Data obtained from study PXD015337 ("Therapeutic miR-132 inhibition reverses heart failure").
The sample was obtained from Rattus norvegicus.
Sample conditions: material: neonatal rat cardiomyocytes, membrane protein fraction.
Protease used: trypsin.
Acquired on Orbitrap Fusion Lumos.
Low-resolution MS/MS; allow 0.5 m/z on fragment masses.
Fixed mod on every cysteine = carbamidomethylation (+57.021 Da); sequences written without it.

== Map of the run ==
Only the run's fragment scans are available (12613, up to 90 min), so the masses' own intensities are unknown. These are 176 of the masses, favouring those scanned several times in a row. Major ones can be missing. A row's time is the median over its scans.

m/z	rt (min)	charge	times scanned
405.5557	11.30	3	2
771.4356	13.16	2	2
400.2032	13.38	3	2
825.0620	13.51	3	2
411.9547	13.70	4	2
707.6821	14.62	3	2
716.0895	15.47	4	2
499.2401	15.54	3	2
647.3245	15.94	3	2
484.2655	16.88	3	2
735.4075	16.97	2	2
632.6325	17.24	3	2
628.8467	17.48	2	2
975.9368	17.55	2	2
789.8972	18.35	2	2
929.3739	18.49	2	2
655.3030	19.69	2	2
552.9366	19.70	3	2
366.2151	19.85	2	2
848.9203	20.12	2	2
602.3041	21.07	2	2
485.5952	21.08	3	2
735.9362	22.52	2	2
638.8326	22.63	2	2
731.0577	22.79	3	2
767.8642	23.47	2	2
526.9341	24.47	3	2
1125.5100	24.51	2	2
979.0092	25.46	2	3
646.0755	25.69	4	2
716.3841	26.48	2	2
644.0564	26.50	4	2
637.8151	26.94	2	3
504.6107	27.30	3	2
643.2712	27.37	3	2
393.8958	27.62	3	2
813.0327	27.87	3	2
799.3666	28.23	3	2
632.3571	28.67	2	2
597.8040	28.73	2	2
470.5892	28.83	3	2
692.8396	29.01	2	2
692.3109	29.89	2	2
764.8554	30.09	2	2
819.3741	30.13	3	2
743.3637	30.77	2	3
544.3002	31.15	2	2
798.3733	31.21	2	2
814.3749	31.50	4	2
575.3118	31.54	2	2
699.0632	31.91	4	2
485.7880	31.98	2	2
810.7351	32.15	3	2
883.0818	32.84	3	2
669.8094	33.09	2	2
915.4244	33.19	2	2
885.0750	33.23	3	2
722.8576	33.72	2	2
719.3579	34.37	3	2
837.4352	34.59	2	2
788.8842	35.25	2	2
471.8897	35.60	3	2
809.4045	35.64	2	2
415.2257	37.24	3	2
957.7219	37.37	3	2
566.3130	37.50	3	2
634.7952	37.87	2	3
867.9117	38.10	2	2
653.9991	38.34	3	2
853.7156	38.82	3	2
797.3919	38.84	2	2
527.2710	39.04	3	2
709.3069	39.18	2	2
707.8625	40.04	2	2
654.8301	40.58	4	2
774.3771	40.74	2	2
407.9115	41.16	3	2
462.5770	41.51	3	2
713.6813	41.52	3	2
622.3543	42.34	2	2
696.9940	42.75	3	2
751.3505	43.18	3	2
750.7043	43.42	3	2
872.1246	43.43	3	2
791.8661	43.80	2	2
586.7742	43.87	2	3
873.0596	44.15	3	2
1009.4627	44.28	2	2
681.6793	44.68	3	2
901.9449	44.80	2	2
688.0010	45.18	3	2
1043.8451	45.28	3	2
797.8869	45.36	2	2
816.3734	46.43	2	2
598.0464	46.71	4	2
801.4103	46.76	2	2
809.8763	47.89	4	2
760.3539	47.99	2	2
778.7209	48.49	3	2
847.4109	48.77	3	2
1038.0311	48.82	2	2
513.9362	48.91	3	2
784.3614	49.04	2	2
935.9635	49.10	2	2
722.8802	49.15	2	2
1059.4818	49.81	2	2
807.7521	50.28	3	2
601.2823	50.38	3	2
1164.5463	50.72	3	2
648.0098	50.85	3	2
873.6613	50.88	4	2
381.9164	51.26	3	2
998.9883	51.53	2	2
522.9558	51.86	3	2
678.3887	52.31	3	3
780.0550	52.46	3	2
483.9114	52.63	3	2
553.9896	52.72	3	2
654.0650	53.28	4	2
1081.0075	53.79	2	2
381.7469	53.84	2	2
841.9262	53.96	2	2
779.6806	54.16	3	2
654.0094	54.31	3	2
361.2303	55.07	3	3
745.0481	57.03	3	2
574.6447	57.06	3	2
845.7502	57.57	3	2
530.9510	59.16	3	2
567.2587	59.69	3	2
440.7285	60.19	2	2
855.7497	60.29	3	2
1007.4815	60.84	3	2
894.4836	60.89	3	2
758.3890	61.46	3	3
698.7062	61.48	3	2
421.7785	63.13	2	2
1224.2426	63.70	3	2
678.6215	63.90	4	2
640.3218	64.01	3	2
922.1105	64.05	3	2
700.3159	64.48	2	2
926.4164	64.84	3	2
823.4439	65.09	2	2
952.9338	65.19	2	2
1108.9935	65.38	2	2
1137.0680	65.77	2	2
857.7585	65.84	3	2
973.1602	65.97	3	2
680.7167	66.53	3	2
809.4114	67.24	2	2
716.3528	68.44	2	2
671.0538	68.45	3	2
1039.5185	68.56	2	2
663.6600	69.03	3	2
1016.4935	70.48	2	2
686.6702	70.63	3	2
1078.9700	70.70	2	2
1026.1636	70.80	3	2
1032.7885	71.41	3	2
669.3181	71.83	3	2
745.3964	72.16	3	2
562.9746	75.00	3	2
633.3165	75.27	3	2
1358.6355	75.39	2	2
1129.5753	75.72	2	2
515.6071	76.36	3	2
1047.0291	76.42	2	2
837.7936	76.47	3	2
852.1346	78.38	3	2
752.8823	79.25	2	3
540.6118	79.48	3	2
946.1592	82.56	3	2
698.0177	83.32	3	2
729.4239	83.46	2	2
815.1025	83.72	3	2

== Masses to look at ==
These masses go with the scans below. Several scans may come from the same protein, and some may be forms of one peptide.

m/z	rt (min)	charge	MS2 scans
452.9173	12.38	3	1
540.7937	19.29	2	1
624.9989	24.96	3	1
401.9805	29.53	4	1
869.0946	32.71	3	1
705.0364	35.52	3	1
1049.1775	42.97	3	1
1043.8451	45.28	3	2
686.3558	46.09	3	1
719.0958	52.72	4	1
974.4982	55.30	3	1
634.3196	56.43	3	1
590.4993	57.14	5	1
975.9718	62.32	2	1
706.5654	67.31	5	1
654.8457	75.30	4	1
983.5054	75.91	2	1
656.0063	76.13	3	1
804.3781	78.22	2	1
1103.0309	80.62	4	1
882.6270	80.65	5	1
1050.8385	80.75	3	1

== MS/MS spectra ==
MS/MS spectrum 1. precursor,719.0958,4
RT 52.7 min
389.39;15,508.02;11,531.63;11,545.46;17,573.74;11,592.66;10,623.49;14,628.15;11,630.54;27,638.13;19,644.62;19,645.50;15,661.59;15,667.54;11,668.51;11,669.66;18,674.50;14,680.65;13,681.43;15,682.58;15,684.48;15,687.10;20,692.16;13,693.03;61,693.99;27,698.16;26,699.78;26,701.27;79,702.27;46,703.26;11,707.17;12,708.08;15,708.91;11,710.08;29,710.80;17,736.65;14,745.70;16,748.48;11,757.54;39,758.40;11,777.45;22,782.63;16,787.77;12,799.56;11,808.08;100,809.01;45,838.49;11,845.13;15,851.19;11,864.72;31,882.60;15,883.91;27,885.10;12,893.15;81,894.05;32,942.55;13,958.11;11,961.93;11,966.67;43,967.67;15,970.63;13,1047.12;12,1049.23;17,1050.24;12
Peptide call: LAKGELLGCFGLTEPNHGSDPGSMETR (confident)
Source protein: Glutaryl-CoA dehydrogenase, mitochondrial (Gcdh, A6IY64)
Explained peaks: [(545.46, "b10(2+)"), (630.54, "b12(2+)"), (693.03, "y13(2+)"), (757.54, "y14(2+)"), (777.45, "y7"), (782.63, "b8"), (808.08, "y15(2+)"), (851.19, "b16(2+)"), (864.72, "y16(2+)"), (893.15, "y17(2+)"), (942.55, "b9"), (966.67, "y18(2+)"), (1049.23, "b20(2+)")]

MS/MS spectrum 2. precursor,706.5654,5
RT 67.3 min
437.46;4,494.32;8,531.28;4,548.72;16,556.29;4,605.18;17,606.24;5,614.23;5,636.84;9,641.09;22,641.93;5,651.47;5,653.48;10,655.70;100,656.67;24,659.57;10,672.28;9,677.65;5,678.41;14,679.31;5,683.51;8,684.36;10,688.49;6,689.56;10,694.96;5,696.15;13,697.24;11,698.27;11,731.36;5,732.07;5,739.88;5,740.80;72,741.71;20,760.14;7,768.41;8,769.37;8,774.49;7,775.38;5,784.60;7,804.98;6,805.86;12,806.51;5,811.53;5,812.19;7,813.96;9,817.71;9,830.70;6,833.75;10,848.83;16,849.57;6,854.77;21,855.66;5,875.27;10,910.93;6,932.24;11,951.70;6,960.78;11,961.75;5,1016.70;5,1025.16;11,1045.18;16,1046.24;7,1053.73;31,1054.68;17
Peptide call: FAHTNVESLVKEYDDNGEGITIFRPLHLANK as its M+1 isotope (leaning)
Source protein: Protein disulfide-isomerase A3 (Pdia3, P11598), if the peptide is right
Explained peaks: [(655.70, "y11(2+)"), (678.41, "b12(2+) or y6-NH3"), (740.80, "b20(3+) or y13(2+)"), (817.71, "b14(2+)"), (833.75, "y15(2+)"), (875.27, "b15(2+)"), (932.24, "b16(2+)"), (960.78, "b17(2+)"), (1025.16, "b18(2+)"), (1053.73, "b19(2+)")]

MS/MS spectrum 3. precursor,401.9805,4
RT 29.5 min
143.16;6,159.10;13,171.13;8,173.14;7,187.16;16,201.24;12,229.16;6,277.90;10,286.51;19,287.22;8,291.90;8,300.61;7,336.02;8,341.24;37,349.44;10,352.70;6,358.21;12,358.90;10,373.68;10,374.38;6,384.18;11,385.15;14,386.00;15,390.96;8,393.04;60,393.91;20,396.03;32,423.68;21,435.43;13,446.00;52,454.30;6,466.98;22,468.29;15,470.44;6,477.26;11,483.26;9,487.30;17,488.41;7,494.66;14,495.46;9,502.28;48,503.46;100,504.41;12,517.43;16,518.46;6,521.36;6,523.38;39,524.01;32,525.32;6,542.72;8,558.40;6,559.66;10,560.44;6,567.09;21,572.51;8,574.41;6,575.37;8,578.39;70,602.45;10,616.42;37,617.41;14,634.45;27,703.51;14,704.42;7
Peptide call: TGKVTLDYRPVIDK (fairly confident)
Source protein: Succinate dehydrogenase [ubiquinone] flavoprotein subunit, mitochondrial (Sdha, Q920L2)
Explained peaks: [(159.10, "b2"), (287.22, "b3"), (336.02, "y8(3+)"), (349.44, "b7-H2O(2+)"), (446.00, "y7(2+)"), (483.26, "y12(3+)"), (487.30, "b5"), (488.41, "b5 iso1"), (502.28, "y13(3+)"), (503.46, "y8(2+)")]

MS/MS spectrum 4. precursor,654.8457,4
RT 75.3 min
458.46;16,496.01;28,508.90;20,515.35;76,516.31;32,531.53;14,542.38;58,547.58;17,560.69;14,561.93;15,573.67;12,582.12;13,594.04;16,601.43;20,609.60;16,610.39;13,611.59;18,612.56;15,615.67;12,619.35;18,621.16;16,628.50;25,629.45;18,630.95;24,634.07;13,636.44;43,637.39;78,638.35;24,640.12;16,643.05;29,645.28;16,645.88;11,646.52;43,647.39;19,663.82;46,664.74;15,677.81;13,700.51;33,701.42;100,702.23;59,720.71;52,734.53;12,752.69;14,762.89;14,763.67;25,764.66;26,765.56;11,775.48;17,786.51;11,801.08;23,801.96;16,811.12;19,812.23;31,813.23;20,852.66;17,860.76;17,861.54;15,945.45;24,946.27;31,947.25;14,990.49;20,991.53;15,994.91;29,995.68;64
Peptide call: NEVFHRDIVYEMGELGVLGPTIK (confident)
Source protein: Glutaryl-CoA dehydrogenase, mitochondrial (Gcdh, A6IY64)
Explained peaks: [(458.46, "y4"), (515.35, "y5"), (516.31, "y5 iso1"), (542.38, "y11(2+)"), (628.50, "y6"), (637.39, "b10(2+)"), (720.71, "b19(3+)"), (945.45, "b16(2+)"), (995.68, "y18(2+)")]

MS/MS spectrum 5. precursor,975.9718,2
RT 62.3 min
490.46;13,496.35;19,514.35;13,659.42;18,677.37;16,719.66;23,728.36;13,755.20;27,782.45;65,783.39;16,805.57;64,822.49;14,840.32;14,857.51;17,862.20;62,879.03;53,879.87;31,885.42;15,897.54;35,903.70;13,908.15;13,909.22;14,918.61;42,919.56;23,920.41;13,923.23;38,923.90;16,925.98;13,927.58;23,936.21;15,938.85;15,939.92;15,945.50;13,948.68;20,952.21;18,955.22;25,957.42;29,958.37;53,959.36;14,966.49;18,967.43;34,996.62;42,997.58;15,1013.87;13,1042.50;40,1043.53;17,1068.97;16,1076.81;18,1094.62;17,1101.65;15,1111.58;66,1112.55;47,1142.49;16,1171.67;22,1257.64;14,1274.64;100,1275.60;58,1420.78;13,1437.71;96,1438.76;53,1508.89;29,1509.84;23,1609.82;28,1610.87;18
Peptide call: DLLTAYYDVDYEKNTK (confident)
Source protein: Protein disulfide-isomerase A3 (Pdia3, P11598)
Explained peaks: [(490.46, "y4"), (496.35, "b5-H2O"), (514.35, "b5"), (659.42, "b6-H2O"), (677.37, "b6"), (719.66, "y11(2+)"), (755.20, "y12(2+)"), (782.45, "y6"), (783.39, "y6 iso1"), (805.57, "y13(2+)"), (822.49, "b7-H2O"), (840.32, "b7"), (862.20, "y14(2+)"), (897.54, "y7"), (918.61, "y15(2+)"), (967.43, "prec-H2O(2+)"), (996.62, "y8"), (997.58, "y8 iso1"), (1111.58, "y9"), (1112.55, "y9 iso1"), (1257.64, "y10-NH3"), (1274.64, "y10"), (1275.60, "y10 iso1"), (1437.71, "y11"), (1438.76, "y11 iso1"), (1609.82, "y13"), (1610.87, "y13 iso1")]

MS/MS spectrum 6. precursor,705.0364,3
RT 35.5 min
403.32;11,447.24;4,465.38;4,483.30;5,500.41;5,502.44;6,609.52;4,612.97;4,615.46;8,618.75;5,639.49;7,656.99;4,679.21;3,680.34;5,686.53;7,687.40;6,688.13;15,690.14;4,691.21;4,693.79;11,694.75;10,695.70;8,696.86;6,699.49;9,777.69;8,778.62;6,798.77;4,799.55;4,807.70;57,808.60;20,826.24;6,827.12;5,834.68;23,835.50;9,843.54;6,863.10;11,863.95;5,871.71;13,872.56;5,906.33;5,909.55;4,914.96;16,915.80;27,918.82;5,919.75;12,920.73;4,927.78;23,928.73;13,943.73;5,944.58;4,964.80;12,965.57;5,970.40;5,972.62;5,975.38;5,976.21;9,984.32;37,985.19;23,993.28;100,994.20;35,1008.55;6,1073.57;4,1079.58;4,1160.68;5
Peptide call: KGVSQPQPGRENFQNWLK (confident)
Source protein: Transgelin-2 (Tagln2, Q5XFX0)
Explained peaks: [(483.30, "b5-NH3"), (777.69, "b14(2+)"), (807.70, "y13(2+)"), (834.68, "b15(2+)"), (871.71, "y14(2+)"), (914.96, "y15(2+)"), (927.78, "b16(2+)"), (964.80, "y16(2+)"), (984.32, "b17(2+)"), (993.28, "y17(2+)")]

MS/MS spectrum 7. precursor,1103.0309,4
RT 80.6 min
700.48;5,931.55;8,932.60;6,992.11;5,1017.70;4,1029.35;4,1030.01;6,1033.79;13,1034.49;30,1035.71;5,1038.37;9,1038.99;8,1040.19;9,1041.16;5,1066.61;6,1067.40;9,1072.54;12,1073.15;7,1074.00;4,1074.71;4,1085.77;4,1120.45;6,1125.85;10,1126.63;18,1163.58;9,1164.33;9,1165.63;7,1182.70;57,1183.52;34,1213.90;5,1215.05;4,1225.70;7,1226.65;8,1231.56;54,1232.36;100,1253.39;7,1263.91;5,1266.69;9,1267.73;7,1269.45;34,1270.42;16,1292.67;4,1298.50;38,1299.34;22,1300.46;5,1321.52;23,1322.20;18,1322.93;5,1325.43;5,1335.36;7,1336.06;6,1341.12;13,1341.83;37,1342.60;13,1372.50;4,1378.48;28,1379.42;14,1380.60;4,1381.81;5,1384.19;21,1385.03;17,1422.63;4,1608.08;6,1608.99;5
Peptide call: FIQESIFGLCPHMTEDNKDLIQGKDLLTAYYDVDYEK (confident)
Source protein: Protein disulfide-isomerase A3 (Pdia3, P11598)
Explained peaks: [(931.55, "y7"), (932.60, "y7 iso1"), (1040.19, "y26(3+)"), (1072.54, "y27(3+)"), (1125.85, "y28(3+)"), (1163.58, "y29(3+)"), (1165.63, "y9"), (1182.70, "y30(3+)"), (1231.56, "y31(3+)"), (1266.69, "y10"), (1267.73, "y10 iso1"), (1292.67, "b11"), (1341.12, "y34(3+)")]

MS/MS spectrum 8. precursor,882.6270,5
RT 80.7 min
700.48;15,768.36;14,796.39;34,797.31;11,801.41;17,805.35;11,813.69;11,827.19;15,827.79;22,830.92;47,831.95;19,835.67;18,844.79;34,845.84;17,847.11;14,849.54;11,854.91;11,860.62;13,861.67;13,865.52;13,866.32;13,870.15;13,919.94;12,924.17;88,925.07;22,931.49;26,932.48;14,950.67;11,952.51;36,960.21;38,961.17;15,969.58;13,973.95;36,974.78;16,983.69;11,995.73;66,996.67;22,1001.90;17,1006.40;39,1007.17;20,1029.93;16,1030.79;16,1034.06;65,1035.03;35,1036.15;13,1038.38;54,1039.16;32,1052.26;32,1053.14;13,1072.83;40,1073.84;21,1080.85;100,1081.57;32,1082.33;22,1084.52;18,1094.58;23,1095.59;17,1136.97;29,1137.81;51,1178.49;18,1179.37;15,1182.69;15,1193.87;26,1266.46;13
Peptide call: FIQESIFGLCPHMTEDNKDLIQGKDLLTAYYDVDYEK (fairly confident)
Source protein: Protein disulfide-isomerase A3 (Pdia3, P11598)
Explained peaks: [(768.36, "y6"), (865.52, "b7"), (931.49, "y7"), (932.48, "y7 iso1"), (1094.58, "y8"), (1095.59, "y8 iso1"), (1266.46, "y10")]

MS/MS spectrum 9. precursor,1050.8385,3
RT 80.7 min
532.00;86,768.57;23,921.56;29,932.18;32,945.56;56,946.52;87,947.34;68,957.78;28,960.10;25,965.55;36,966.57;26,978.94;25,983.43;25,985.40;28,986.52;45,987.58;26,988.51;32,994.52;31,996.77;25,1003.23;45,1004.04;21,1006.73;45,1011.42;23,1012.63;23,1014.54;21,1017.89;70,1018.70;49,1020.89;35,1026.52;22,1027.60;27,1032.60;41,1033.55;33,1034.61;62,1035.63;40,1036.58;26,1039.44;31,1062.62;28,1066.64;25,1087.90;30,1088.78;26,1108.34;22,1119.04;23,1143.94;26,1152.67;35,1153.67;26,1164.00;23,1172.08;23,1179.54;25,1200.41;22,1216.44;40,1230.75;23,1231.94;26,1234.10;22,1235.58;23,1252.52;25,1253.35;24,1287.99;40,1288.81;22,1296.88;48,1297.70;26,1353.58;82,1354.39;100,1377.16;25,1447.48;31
Peptide call: GSLGMNCQQALQTLIQETDPGADYRIDR (fairly confident)
Source protein: Golgi apparatus protein 1 (Glg1, Q62638)
Explained peaks: [(532.00, "y9(2+)"), (768.57, "y13(2+) or y20(3+)"), (932.18, "y16(2+)"), (946.52, "y24(3+)"), (965.55, "y8"), (966.57, "y8 iso1"), (1062.62, "y9"), (1087.90, "y19(2+)"), (1216.44, "y21(2+)"), (1296.88, "b24(2+)"), (1353.58, "y23(2+)"), (1447.48, "y25(2+)")]

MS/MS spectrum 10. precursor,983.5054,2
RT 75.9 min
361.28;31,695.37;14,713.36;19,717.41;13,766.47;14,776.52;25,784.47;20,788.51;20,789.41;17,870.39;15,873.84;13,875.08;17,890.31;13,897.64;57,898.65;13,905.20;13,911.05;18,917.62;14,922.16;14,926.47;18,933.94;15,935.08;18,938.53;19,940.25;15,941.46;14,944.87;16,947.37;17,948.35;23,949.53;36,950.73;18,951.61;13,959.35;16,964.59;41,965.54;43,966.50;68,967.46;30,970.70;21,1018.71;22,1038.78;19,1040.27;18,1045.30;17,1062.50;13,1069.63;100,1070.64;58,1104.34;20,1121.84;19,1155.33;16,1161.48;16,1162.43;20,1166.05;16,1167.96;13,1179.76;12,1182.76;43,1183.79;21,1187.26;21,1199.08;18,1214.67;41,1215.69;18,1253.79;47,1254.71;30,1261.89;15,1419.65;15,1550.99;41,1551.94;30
Peptide call: ASQEPSIALSPPAGLADWR (confident)
Source protein: Acyl-coenzyme A diphosphatase NUDT19 (Nudt19, Q6AYD9)
Explained peaks: [(361.28, "y2"), (695.37, "b7-H2O"), (713.36, "b7"), (717.41, "y6"), (766.47, "b8-H2O"), (784.47, "b8"), (788.51, "y7"), (897.64, "b9"), (898.65, "b9 iso1"), (948.35, "y18(2+)"), (965.54, "y9-NH3"), (966.50, "b10-H2O"), (967.46, "b10-H2O iso1"), (1069.63, "y10"), (1070.64, "y10 iso1"), (1182.76, "y11"), (1183.79, "y11 iso1"), (1253.79, "y12"), (1254.71, "y12 iso1"), (1550.99, "y15"), (1551.94, "y15 iso1")]

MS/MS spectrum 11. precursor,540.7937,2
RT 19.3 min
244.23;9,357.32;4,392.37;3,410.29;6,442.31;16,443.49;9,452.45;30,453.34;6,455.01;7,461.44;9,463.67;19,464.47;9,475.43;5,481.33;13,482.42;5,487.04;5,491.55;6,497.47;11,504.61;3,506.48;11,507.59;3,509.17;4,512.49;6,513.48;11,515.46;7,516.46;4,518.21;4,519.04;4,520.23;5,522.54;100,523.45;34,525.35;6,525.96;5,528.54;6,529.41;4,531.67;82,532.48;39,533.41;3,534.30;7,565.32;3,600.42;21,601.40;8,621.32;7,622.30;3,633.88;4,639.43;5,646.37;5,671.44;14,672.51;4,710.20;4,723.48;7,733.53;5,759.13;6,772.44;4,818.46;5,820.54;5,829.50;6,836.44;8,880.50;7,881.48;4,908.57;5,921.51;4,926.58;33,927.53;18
Peptide call: GPPGTAGTPGLR (confident)
Source protein: Collagen alpha-1(III) chain (Col3a1, P13941)
Explained peaks: [(410.29, "b5"), (442.31, "y4"), (463.67, "y10(2+)"), (481.33, "b6"), (482.42, "b6 iso1"), (520.23, "b7-H2O"), (525.35, "y5-H2O"), (531.67, "prec-H2O(2+)"), (600.42, "y6"), (601.40, "y6 iso1"), (621.32, "b8-H2O"), (622.30, "b8-H2O iso1"), (639.43, "b8"), (671.44, "y7"), (672.51, "y7 iso1"), (772.44, "y8"), (829.50, "y9"), (908.57, "y10-H2O"), (926.58, "y10"), (927.53, "y10 iso1")]

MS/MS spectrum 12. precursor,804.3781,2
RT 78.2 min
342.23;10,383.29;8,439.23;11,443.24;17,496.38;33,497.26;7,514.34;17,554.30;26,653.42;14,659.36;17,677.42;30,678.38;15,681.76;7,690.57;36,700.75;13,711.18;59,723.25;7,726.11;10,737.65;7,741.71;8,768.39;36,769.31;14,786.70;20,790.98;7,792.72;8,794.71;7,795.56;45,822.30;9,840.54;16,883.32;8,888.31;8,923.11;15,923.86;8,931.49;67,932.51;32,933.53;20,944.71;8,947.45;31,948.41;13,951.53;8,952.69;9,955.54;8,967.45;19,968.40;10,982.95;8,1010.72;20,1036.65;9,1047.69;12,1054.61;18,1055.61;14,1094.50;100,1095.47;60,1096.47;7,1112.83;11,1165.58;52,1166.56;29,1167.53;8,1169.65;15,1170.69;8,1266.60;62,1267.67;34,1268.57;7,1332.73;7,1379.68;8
Relative to scan 5, this peptide measures about 343.19 Da lighter. Recurring here: scan 5's b5, b6 and b7. Shifted by that mass: scan 5's y6 to 439.23 (y3 here), y7 to 554.30 (y4 here), y8 to 653.42 (y5 here), y9 to 768.39 (y6 here), y10 to 931.49 (y7 here).
Peptide call: DLLTAYYDVDYEK (confident)
Source protein: Protein disulfide-isomerase A3 (Pdia3, P11598)
Explained peaks: [(342.23, "b3"), (439.23, "y3"), (443.24, "b4"), (496.38, "b5-H2O"), (497.26, "b5-H2O iso1"), (514.34, "b5"), (554.30, "y4"), (653.42, "y5"), (659.36, "b6-H2O"), (677.42, "b6"), (678.38, "b6 iso1"), (690.57, "y11(2+)"), (768.39, "y6"), (769.31, "y6 iso1"), (795.56, "prec-H2O(2+)"), (840.54, "b7"), (931.49, "y7"), (932.51, "y7 iso1"), (955.54, "b8"), (1054.61, "b9"), (1055.61, "b9 iso1"), (1094.50, "y8"), (1095.47, "y8 iso1"), (1165.58, "y9"), (1166.56, "y9 iso1"), (1169.65, "b10"), (1170.69, "b10 iso1"), (1266.60, "y10"), (1267.67, "y10 iso1"), (1332.73, "b11"), (1379.68, "y11")]

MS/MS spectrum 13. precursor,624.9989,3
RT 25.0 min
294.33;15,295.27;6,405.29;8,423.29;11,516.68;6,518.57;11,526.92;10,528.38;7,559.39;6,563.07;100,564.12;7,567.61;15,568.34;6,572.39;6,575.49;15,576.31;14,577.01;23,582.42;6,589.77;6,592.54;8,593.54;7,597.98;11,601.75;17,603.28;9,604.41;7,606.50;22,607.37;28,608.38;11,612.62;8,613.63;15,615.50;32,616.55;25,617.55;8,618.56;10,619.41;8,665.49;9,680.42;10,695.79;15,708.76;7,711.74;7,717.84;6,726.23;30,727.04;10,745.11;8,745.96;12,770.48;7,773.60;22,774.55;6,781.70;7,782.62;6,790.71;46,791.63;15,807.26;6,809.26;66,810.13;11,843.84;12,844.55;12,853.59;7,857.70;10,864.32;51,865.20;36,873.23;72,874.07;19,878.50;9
Peptide call: KQAGPASVPLRTEDEFK (confident)
Source protein: Protein disulfide-isomerase A3 (Pdia3, P11598)
Explained peaks: [(294.33, "y2"), (405.29, "y3-H2O"), (423.29, "y3"), (726.23, "b14(2+)"), (745.11, "y13(2+)"), (773.60, "y14(2+)"), (790.71, "b15(2+)"), (809.26, "y15(2+)"), (864.32, "b16(2+)"), (873.23, "y16(2+)")]

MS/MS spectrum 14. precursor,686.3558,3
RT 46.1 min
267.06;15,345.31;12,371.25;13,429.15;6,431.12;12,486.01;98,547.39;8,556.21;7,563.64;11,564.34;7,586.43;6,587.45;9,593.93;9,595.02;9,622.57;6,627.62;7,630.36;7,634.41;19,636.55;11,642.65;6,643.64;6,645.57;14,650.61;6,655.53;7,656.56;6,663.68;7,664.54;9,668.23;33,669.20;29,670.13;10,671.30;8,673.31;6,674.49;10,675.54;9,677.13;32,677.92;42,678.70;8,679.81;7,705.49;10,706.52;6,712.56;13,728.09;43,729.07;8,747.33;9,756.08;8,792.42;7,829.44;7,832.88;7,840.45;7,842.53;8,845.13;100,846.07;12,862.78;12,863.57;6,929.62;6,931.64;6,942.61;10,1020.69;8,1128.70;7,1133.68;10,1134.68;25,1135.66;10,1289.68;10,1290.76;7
Peptide call: RAATVMLAAGWSHASPAGFR (confident)
Source protein: Acyl-coenzyme A diphosphatase NUDT19 (Nudt19, Q6AYD9)
Explained peaks: [(547.39, "y5"), (622.57, "y12(2+)"), (630.36, "b6"), (634.41, "y6"), (668.23, "b13-H2O(2+)"), (677.13, "b13(2+)"), (705.49, "y7"), (706.52, "y7 iso1"), (712.56, "b14(2+)"), (756.08, "b15(2+)"), (829.44, "y16(2+)"), (842.53, "y8"), (929.62, "y9"), (942.61, "b10"), (1128.70, "b11")]

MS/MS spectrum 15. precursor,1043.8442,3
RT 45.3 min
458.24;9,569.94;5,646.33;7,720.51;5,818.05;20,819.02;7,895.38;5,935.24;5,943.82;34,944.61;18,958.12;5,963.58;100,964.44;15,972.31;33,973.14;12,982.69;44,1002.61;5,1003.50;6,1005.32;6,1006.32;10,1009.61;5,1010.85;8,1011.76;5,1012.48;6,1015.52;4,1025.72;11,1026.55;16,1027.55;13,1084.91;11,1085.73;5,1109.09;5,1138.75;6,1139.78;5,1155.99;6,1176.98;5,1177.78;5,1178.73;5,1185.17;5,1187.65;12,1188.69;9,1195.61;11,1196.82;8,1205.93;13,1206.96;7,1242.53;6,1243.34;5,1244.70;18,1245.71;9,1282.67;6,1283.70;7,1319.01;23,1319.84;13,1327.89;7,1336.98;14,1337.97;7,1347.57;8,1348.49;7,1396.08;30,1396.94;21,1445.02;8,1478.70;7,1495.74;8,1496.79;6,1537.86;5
Peptide call: GGAGPPGPEGGKGPAGPPGPPGTSGPPGLQGMPGER (confident)
Source protein: Collagen alpha-1(III) chain (Col3a1, P13941)
Explained peaks: [(458.24, "y4"), (569.94, "y11(2+)"), (646.33, "y6"), (818.05, "y17(2+)"), (943.82, "y20(2+)"), (972.31, "y21(2+)"), (1002.61, "b13-NH3"), (1084.91, "y24(2+) or b27-H2O(2+)"), (1138.75, "y11"), (1139.78, "y11 iso1"), (1187.65, "b15"), (1188.69, "b15 iso1"), (1195.61, "y12"), (1205.93, "y27(2+)"), (1244.70, "b16"), (1245.71, "b16 iso1"), (1282.67, "y13"), (1319.01, "y29(2+)"), (1336.98, "b32(2+)"), (1396.08, "y31(2+)"), (1495.74, "b19"), (1496.79, "b19 iso1"), (1537.86, "y16")]

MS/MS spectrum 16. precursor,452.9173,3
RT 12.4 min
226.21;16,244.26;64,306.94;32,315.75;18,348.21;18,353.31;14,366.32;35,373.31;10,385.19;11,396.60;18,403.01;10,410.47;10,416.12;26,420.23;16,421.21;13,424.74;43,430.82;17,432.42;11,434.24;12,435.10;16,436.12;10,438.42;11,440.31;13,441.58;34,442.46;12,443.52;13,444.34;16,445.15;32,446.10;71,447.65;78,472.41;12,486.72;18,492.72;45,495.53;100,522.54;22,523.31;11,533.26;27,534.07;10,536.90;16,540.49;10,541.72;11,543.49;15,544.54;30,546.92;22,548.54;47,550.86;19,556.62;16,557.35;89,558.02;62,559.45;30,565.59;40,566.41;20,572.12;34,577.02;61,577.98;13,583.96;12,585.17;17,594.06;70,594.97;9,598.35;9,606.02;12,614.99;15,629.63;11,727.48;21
Peptide call: GLVKEAEEKEPK (confident)
Source protein: Golgi apparatus protein 1 (Glg1, Q62638)
Explained peaks: [(244.26, "y2"), (373.31, "y3"), (492.72, "b9(2+)"), (544.54, "y9(2+)"), (557.35, "b10(2+)"), (594.06, "y10(2+)"), (598.35, "b6"), (606.02, "b11(2+)"), (727.48, "b7")]

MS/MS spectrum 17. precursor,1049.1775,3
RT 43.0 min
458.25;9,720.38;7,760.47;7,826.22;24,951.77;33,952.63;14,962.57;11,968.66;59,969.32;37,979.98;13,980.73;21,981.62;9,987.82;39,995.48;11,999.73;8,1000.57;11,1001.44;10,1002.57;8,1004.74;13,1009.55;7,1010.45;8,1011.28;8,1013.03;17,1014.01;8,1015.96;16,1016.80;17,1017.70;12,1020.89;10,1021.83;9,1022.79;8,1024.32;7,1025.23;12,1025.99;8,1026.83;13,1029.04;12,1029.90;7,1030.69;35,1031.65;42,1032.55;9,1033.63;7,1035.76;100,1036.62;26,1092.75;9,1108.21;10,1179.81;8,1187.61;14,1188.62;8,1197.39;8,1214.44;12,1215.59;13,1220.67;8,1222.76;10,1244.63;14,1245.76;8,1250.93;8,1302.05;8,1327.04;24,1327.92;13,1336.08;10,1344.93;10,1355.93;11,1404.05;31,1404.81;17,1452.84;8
Against scan 15, this peptide measures about 16.00 Da heavier. Shared peaks include that scan's b15, b16 and y4. Moved by the same mass, divided by the ion's charge: that scan's b32(2+) to 1344.93, y20(2+) to 951.77, y21(2+) to 979.98, y29(2+) to 1327.04, y31(2+) to 1404.05.
Peptide call: GGAGPPGPEGGKGPAGPPGPPGTSGPPGLQGM(ox)PGER (leaning); alternatively GGAGPPGPEGGKGPAGPPGPP(ox)GTSGPPGLQGMPGER (doubtful)
Source protein: Collagen alpha-1(III) chain (Col3a1, P13941), if the peptide is right
Explained peaks for the first candidate: [(458.25, "y4"), (720.38, "b9"), (951.77, "y20(2+)"), (962.57, "b12"), (979.98, "y21(2+)"), (987.82, "y33(3+) or b25-H2O(2+)"), (1011.28, "y34(3+)"), (1015.96, "y22(2+)"), (1092.75, "y24(2+)"), (1187.61, "b15"), (1188.62, "b15 iso1"), (1244.63, "b16"), (1245.76, "b16 iso1"), (1327.04, "y29(2+)"), (1344.93, "b32(2+)"), (1404.05, "y31(2+)")]

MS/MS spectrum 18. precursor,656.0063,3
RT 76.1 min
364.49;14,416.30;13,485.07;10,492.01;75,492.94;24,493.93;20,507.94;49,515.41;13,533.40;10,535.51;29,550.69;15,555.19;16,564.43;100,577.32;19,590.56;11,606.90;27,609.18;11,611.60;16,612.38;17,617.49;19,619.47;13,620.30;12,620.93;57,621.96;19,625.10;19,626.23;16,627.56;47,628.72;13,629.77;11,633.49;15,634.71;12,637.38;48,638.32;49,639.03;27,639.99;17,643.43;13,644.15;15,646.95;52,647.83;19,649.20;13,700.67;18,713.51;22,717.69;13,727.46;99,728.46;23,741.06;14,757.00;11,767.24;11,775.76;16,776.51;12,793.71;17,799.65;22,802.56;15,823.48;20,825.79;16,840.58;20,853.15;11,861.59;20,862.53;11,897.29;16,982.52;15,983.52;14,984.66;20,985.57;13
Peptide call: ASQEPSIALSPPAGLADWR (fairly confident)
Source protein: Acyl-coenzyme A diphosphatase NUDT19 (Nudt19, Q6AYD9)
Explained peaks: [(416.30, "b4"), (492.01, "y9(2+)"), (535.51, "y10(2+)"), (627.56, "y12(2+)"), (727.46, "y14(2+)"), (840.58, "y16(2+)"), (982.52, "y9")]

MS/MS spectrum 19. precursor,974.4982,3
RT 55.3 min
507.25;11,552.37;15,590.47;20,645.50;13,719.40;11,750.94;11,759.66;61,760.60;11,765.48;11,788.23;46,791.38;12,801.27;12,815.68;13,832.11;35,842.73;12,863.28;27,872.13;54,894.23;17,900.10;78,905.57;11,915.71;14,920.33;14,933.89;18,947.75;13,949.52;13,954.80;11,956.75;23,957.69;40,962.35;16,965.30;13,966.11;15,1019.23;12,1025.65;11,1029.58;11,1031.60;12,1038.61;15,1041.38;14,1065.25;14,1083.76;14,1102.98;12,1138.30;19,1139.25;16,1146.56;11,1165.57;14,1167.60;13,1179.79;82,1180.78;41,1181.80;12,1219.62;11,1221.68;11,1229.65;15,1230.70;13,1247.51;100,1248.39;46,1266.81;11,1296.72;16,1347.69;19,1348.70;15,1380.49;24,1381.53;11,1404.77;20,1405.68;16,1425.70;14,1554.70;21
Peptide call: GDAGQPGEKGPPGAQGPPGSPGPLGIAGLTGAR (fairly confident)
Source protein: Collagen alpha-1(III) chain (Col3a1, P13941)
Explained peaks: [(590.47, "y13(2+)"), (645.50, "y7"), (759.66, "y17(2+)"), (788.23, "y18(2+)"), (815.68, "y9"), (832.11, "y28(3+)"), (872.13, "b20(2+)"), (1025.65, "y11"), (1179.79, "y13"), (1180.78, "y13 iso1"), (1219.62, "b14"), (1247.51, "y28(2+)"), (1266.81, "y14"), (1347.69, "b15"), (1348.70, "b15 iso1"), (1404.77, "b16"), (1405.68, "b16 iso1")]

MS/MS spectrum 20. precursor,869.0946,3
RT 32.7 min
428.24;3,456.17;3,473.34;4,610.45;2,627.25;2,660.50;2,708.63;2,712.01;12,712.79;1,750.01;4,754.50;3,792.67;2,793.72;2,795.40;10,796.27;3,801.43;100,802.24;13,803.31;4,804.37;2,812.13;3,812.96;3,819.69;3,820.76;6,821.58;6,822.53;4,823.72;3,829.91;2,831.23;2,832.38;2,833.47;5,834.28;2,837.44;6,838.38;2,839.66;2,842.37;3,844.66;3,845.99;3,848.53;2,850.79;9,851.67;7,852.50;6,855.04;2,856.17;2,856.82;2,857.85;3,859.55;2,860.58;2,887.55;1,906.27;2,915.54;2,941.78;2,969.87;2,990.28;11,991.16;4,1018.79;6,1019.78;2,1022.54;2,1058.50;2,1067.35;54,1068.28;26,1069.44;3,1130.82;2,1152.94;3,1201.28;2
Peptide call: GFPGNPGPPGSPGAAGHQGAVGSPGPAGPR (fairly confident)
Source protein: Collagen alpha-1(III) chain (Col3a1, P13941)
Explained peaks: [(473.34, "b5"), (627.25, "b7"), (708.63, "y16(2+)"), (712.01, "y25(3+)"), (795.40, "y9"), (796.27, "y9 iso1"), (801.43, "y28(3+)"), (941.78, "y22(2+)"), (990.28, "y23(2+)"), (1018.79, "y24(2+)"), (1022.54, "y12"), (1067.35, "y25(2+)"), (1152.94, "y27(2+)")]

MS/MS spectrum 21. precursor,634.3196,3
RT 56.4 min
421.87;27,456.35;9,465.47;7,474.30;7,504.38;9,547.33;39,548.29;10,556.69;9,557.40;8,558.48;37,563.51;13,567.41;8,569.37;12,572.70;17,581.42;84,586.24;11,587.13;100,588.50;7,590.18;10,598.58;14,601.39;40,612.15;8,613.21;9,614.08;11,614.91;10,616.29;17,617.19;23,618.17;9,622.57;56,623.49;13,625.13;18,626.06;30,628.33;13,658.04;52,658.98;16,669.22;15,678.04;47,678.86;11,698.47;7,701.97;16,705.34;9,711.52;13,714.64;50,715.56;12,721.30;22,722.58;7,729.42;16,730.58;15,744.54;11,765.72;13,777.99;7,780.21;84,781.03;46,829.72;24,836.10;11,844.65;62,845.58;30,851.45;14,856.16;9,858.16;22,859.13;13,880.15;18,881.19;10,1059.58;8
Compared with scan 14, this peptide measures about 156.11 Da lighter. Shared peaks include scan 14's y5, y7, y12(2+) and y16(2+). Shifted by that mass, divided by the ion's charge: that scan's b6 to 474.30 (b5 here), b15(2+) to 678.04 (b14(2+) here).
Peptide call: AATVMLAAGWSHASPAGFR (confident)
Source protein: Acyl-coenzyme A diphosphatase NUDT19 (Nudt19, Q6AYD9)
Explained peaks: [(421.87, "y8(2+)"), (465.47, "y9(2+)"), (474.30, "b5"), (547.33, "y5"), (548.29, "y5 iso1"), (558.48, "y10(2+)"), (616.29, "y6-H2O"), (617.19, "y6-NH3"), (618.17, "y6-NH3 iso1"), (622.57, "y12(2+)"), (628.33, "prec-H2O(3+)"), (658.04, "y13(2+)"), (678.04, "b14(2+)"), (705.34, "y7"), (714.64, "y14(2+)"), (729.42, "b8"), (780.21, "y15(2+)"), (829.72, "y16(2+)"), (880.15, "y17(2+)"), (1059.58, "b11")]

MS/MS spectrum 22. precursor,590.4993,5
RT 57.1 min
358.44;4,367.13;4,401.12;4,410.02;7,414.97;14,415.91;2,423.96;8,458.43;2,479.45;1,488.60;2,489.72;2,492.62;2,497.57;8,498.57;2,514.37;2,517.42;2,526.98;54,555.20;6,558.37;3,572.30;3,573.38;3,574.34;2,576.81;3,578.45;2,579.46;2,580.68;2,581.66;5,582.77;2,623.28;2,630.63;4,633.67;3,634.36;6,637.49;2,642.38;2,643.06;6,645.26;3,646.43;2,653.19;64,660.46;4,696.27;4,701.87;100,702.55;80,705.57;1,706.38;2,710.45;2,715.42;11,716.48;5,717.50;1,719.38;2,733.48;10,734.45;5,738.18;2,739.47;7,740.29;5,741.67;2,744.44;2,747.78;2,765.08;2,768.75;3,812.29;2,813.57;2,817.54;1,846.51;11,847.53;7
Peptide call: KFIQESIFGLCPHMTEDNKDLIQGK (confident)
Source protein: Protein disulfide-isomerase A3 (Pdia3, P11598)
Explained peaks: [(414.97, "b7-H2O(2+)"), (497.57, "b8(2+)"), (558.37, "y5"), (701.87, "y18(3+) or b12-H2O(2+)"), (715.42, "b6-H2O"), (716.48, "b6-H2O iso1"), (733.48, "b6"), (734.45, "b6 iso1"), (813.57, "y14(2+)"), (846.51, "b7"), (847.53, "b7 iso1")]

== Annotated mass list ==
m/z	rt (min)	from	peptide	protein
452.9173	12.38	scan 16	GLVKEAEEKEPK	Glg1
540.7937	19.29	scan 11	GPPGTAGTPGLR	Col3a1
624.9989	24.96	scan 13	KQAGPASVPLRTEDEFK	Pdia3
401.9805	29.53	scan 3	TGKVTLDYRPVIDK	Sdha
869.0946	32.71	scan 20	GFPGNPGPPGSPGAAGHQGAVGSPGPAGPR	Col3a1
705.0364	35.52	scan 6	KGVSQPQPGRENFQNWLK	Tagln2
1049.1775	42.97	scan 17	GGAGPPGPEGGKGPAGPPGPPGTSGPPGLQGM(ox)PGER (uncertain)	Col3a1, if the peptide is right
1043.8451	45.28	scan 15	GGAGPPGPEGGKGPAGPPGPPGTSGPPGLQGMPGER	Col3a1
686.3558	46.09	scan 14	RAATVMLAAGWSHASPAGFR	Nudt19
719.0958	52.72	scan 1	LAKGELLGCFGLTEPNHGSDPGSMETR	Gcdh
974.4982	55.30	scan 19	GDAGQPGEKGPPGAQGPPGSPGPLGIAGLTGAR	Col3a1
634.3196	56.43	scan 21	AATVMLAAGWSHASPAGFR	Nudt19
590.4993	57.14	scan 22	KFIQESIFGLCPHMTEDNKDLIQGK	Pdia3
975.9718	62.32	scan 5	DLLTAYYDVDYEKNTK	Pdia3
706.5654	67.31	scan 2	FAHTNVESLVKEYDDNGEGITIFRPLHLANK as its M+1 isotope (uncertain)	Pdia3, if the peptide is right
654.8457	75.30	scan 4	NEVFHRDIVYEMGELGVLGPTIK	Gcdh
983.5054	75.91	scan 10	ASQEPSIALSPPAGLADWR	Nudt19
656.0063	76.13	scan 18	ASQEPSIALSPPAGLADWR	Nudt19
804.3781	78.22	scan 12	DLLTAYYDVDYEK	Pdia3
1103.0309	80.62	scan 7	FIQESIFGLCPHMTEDNKDLIQGKDLLTAYYDVDYEK	Pdia3
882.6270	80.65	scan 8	FIQESIFGLCPHMTEDNKDLIQGKDLLTAYYDVDYEK	Pdia3
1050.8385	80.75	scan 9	GSLGMNCQQALQTLIQETDPGADYRIDR	Glg1

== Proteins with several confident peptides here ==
- Scans 1 and 4: 2 peptides of Glutaryl-CoA dehydrogenase, mitochondrial (Gcdh, A6IY64). These scans cover residues 98-120 and 177-203 of its 447 residues.
- Scans 5, 7, 8, 12, 13 and 22: 5 peptides of Protein disulfide-isomerase A3 (Pdia3, P11598). These scans cover residues 130-146 and 234-274 of its 505 residues. Scan 2 may belong here too.
- Scans 9 and 16: 2 peptides of Golgi apparatus protein 1 (Glg1, Q62638). These scans cover residues 265-276 and 466-493 of its 1171 residues.
- Scans 10, 14, 18 and 21: 3 peptides of Acyl-coenzyme A diphosphatase NUDT19 (Nudt19, Q6AYD9). These scans cover residues 9-28 and 130-148 of its 357 residues.
- Scans 11, 15, 19 and 20: 4 peptides of Collagen alpha-1(III) chain (Col3a1, P13941). These scans cover residues 683-730, 923-955 and 1109-1138 of its 1463 residues. Scan 17 may belong here too.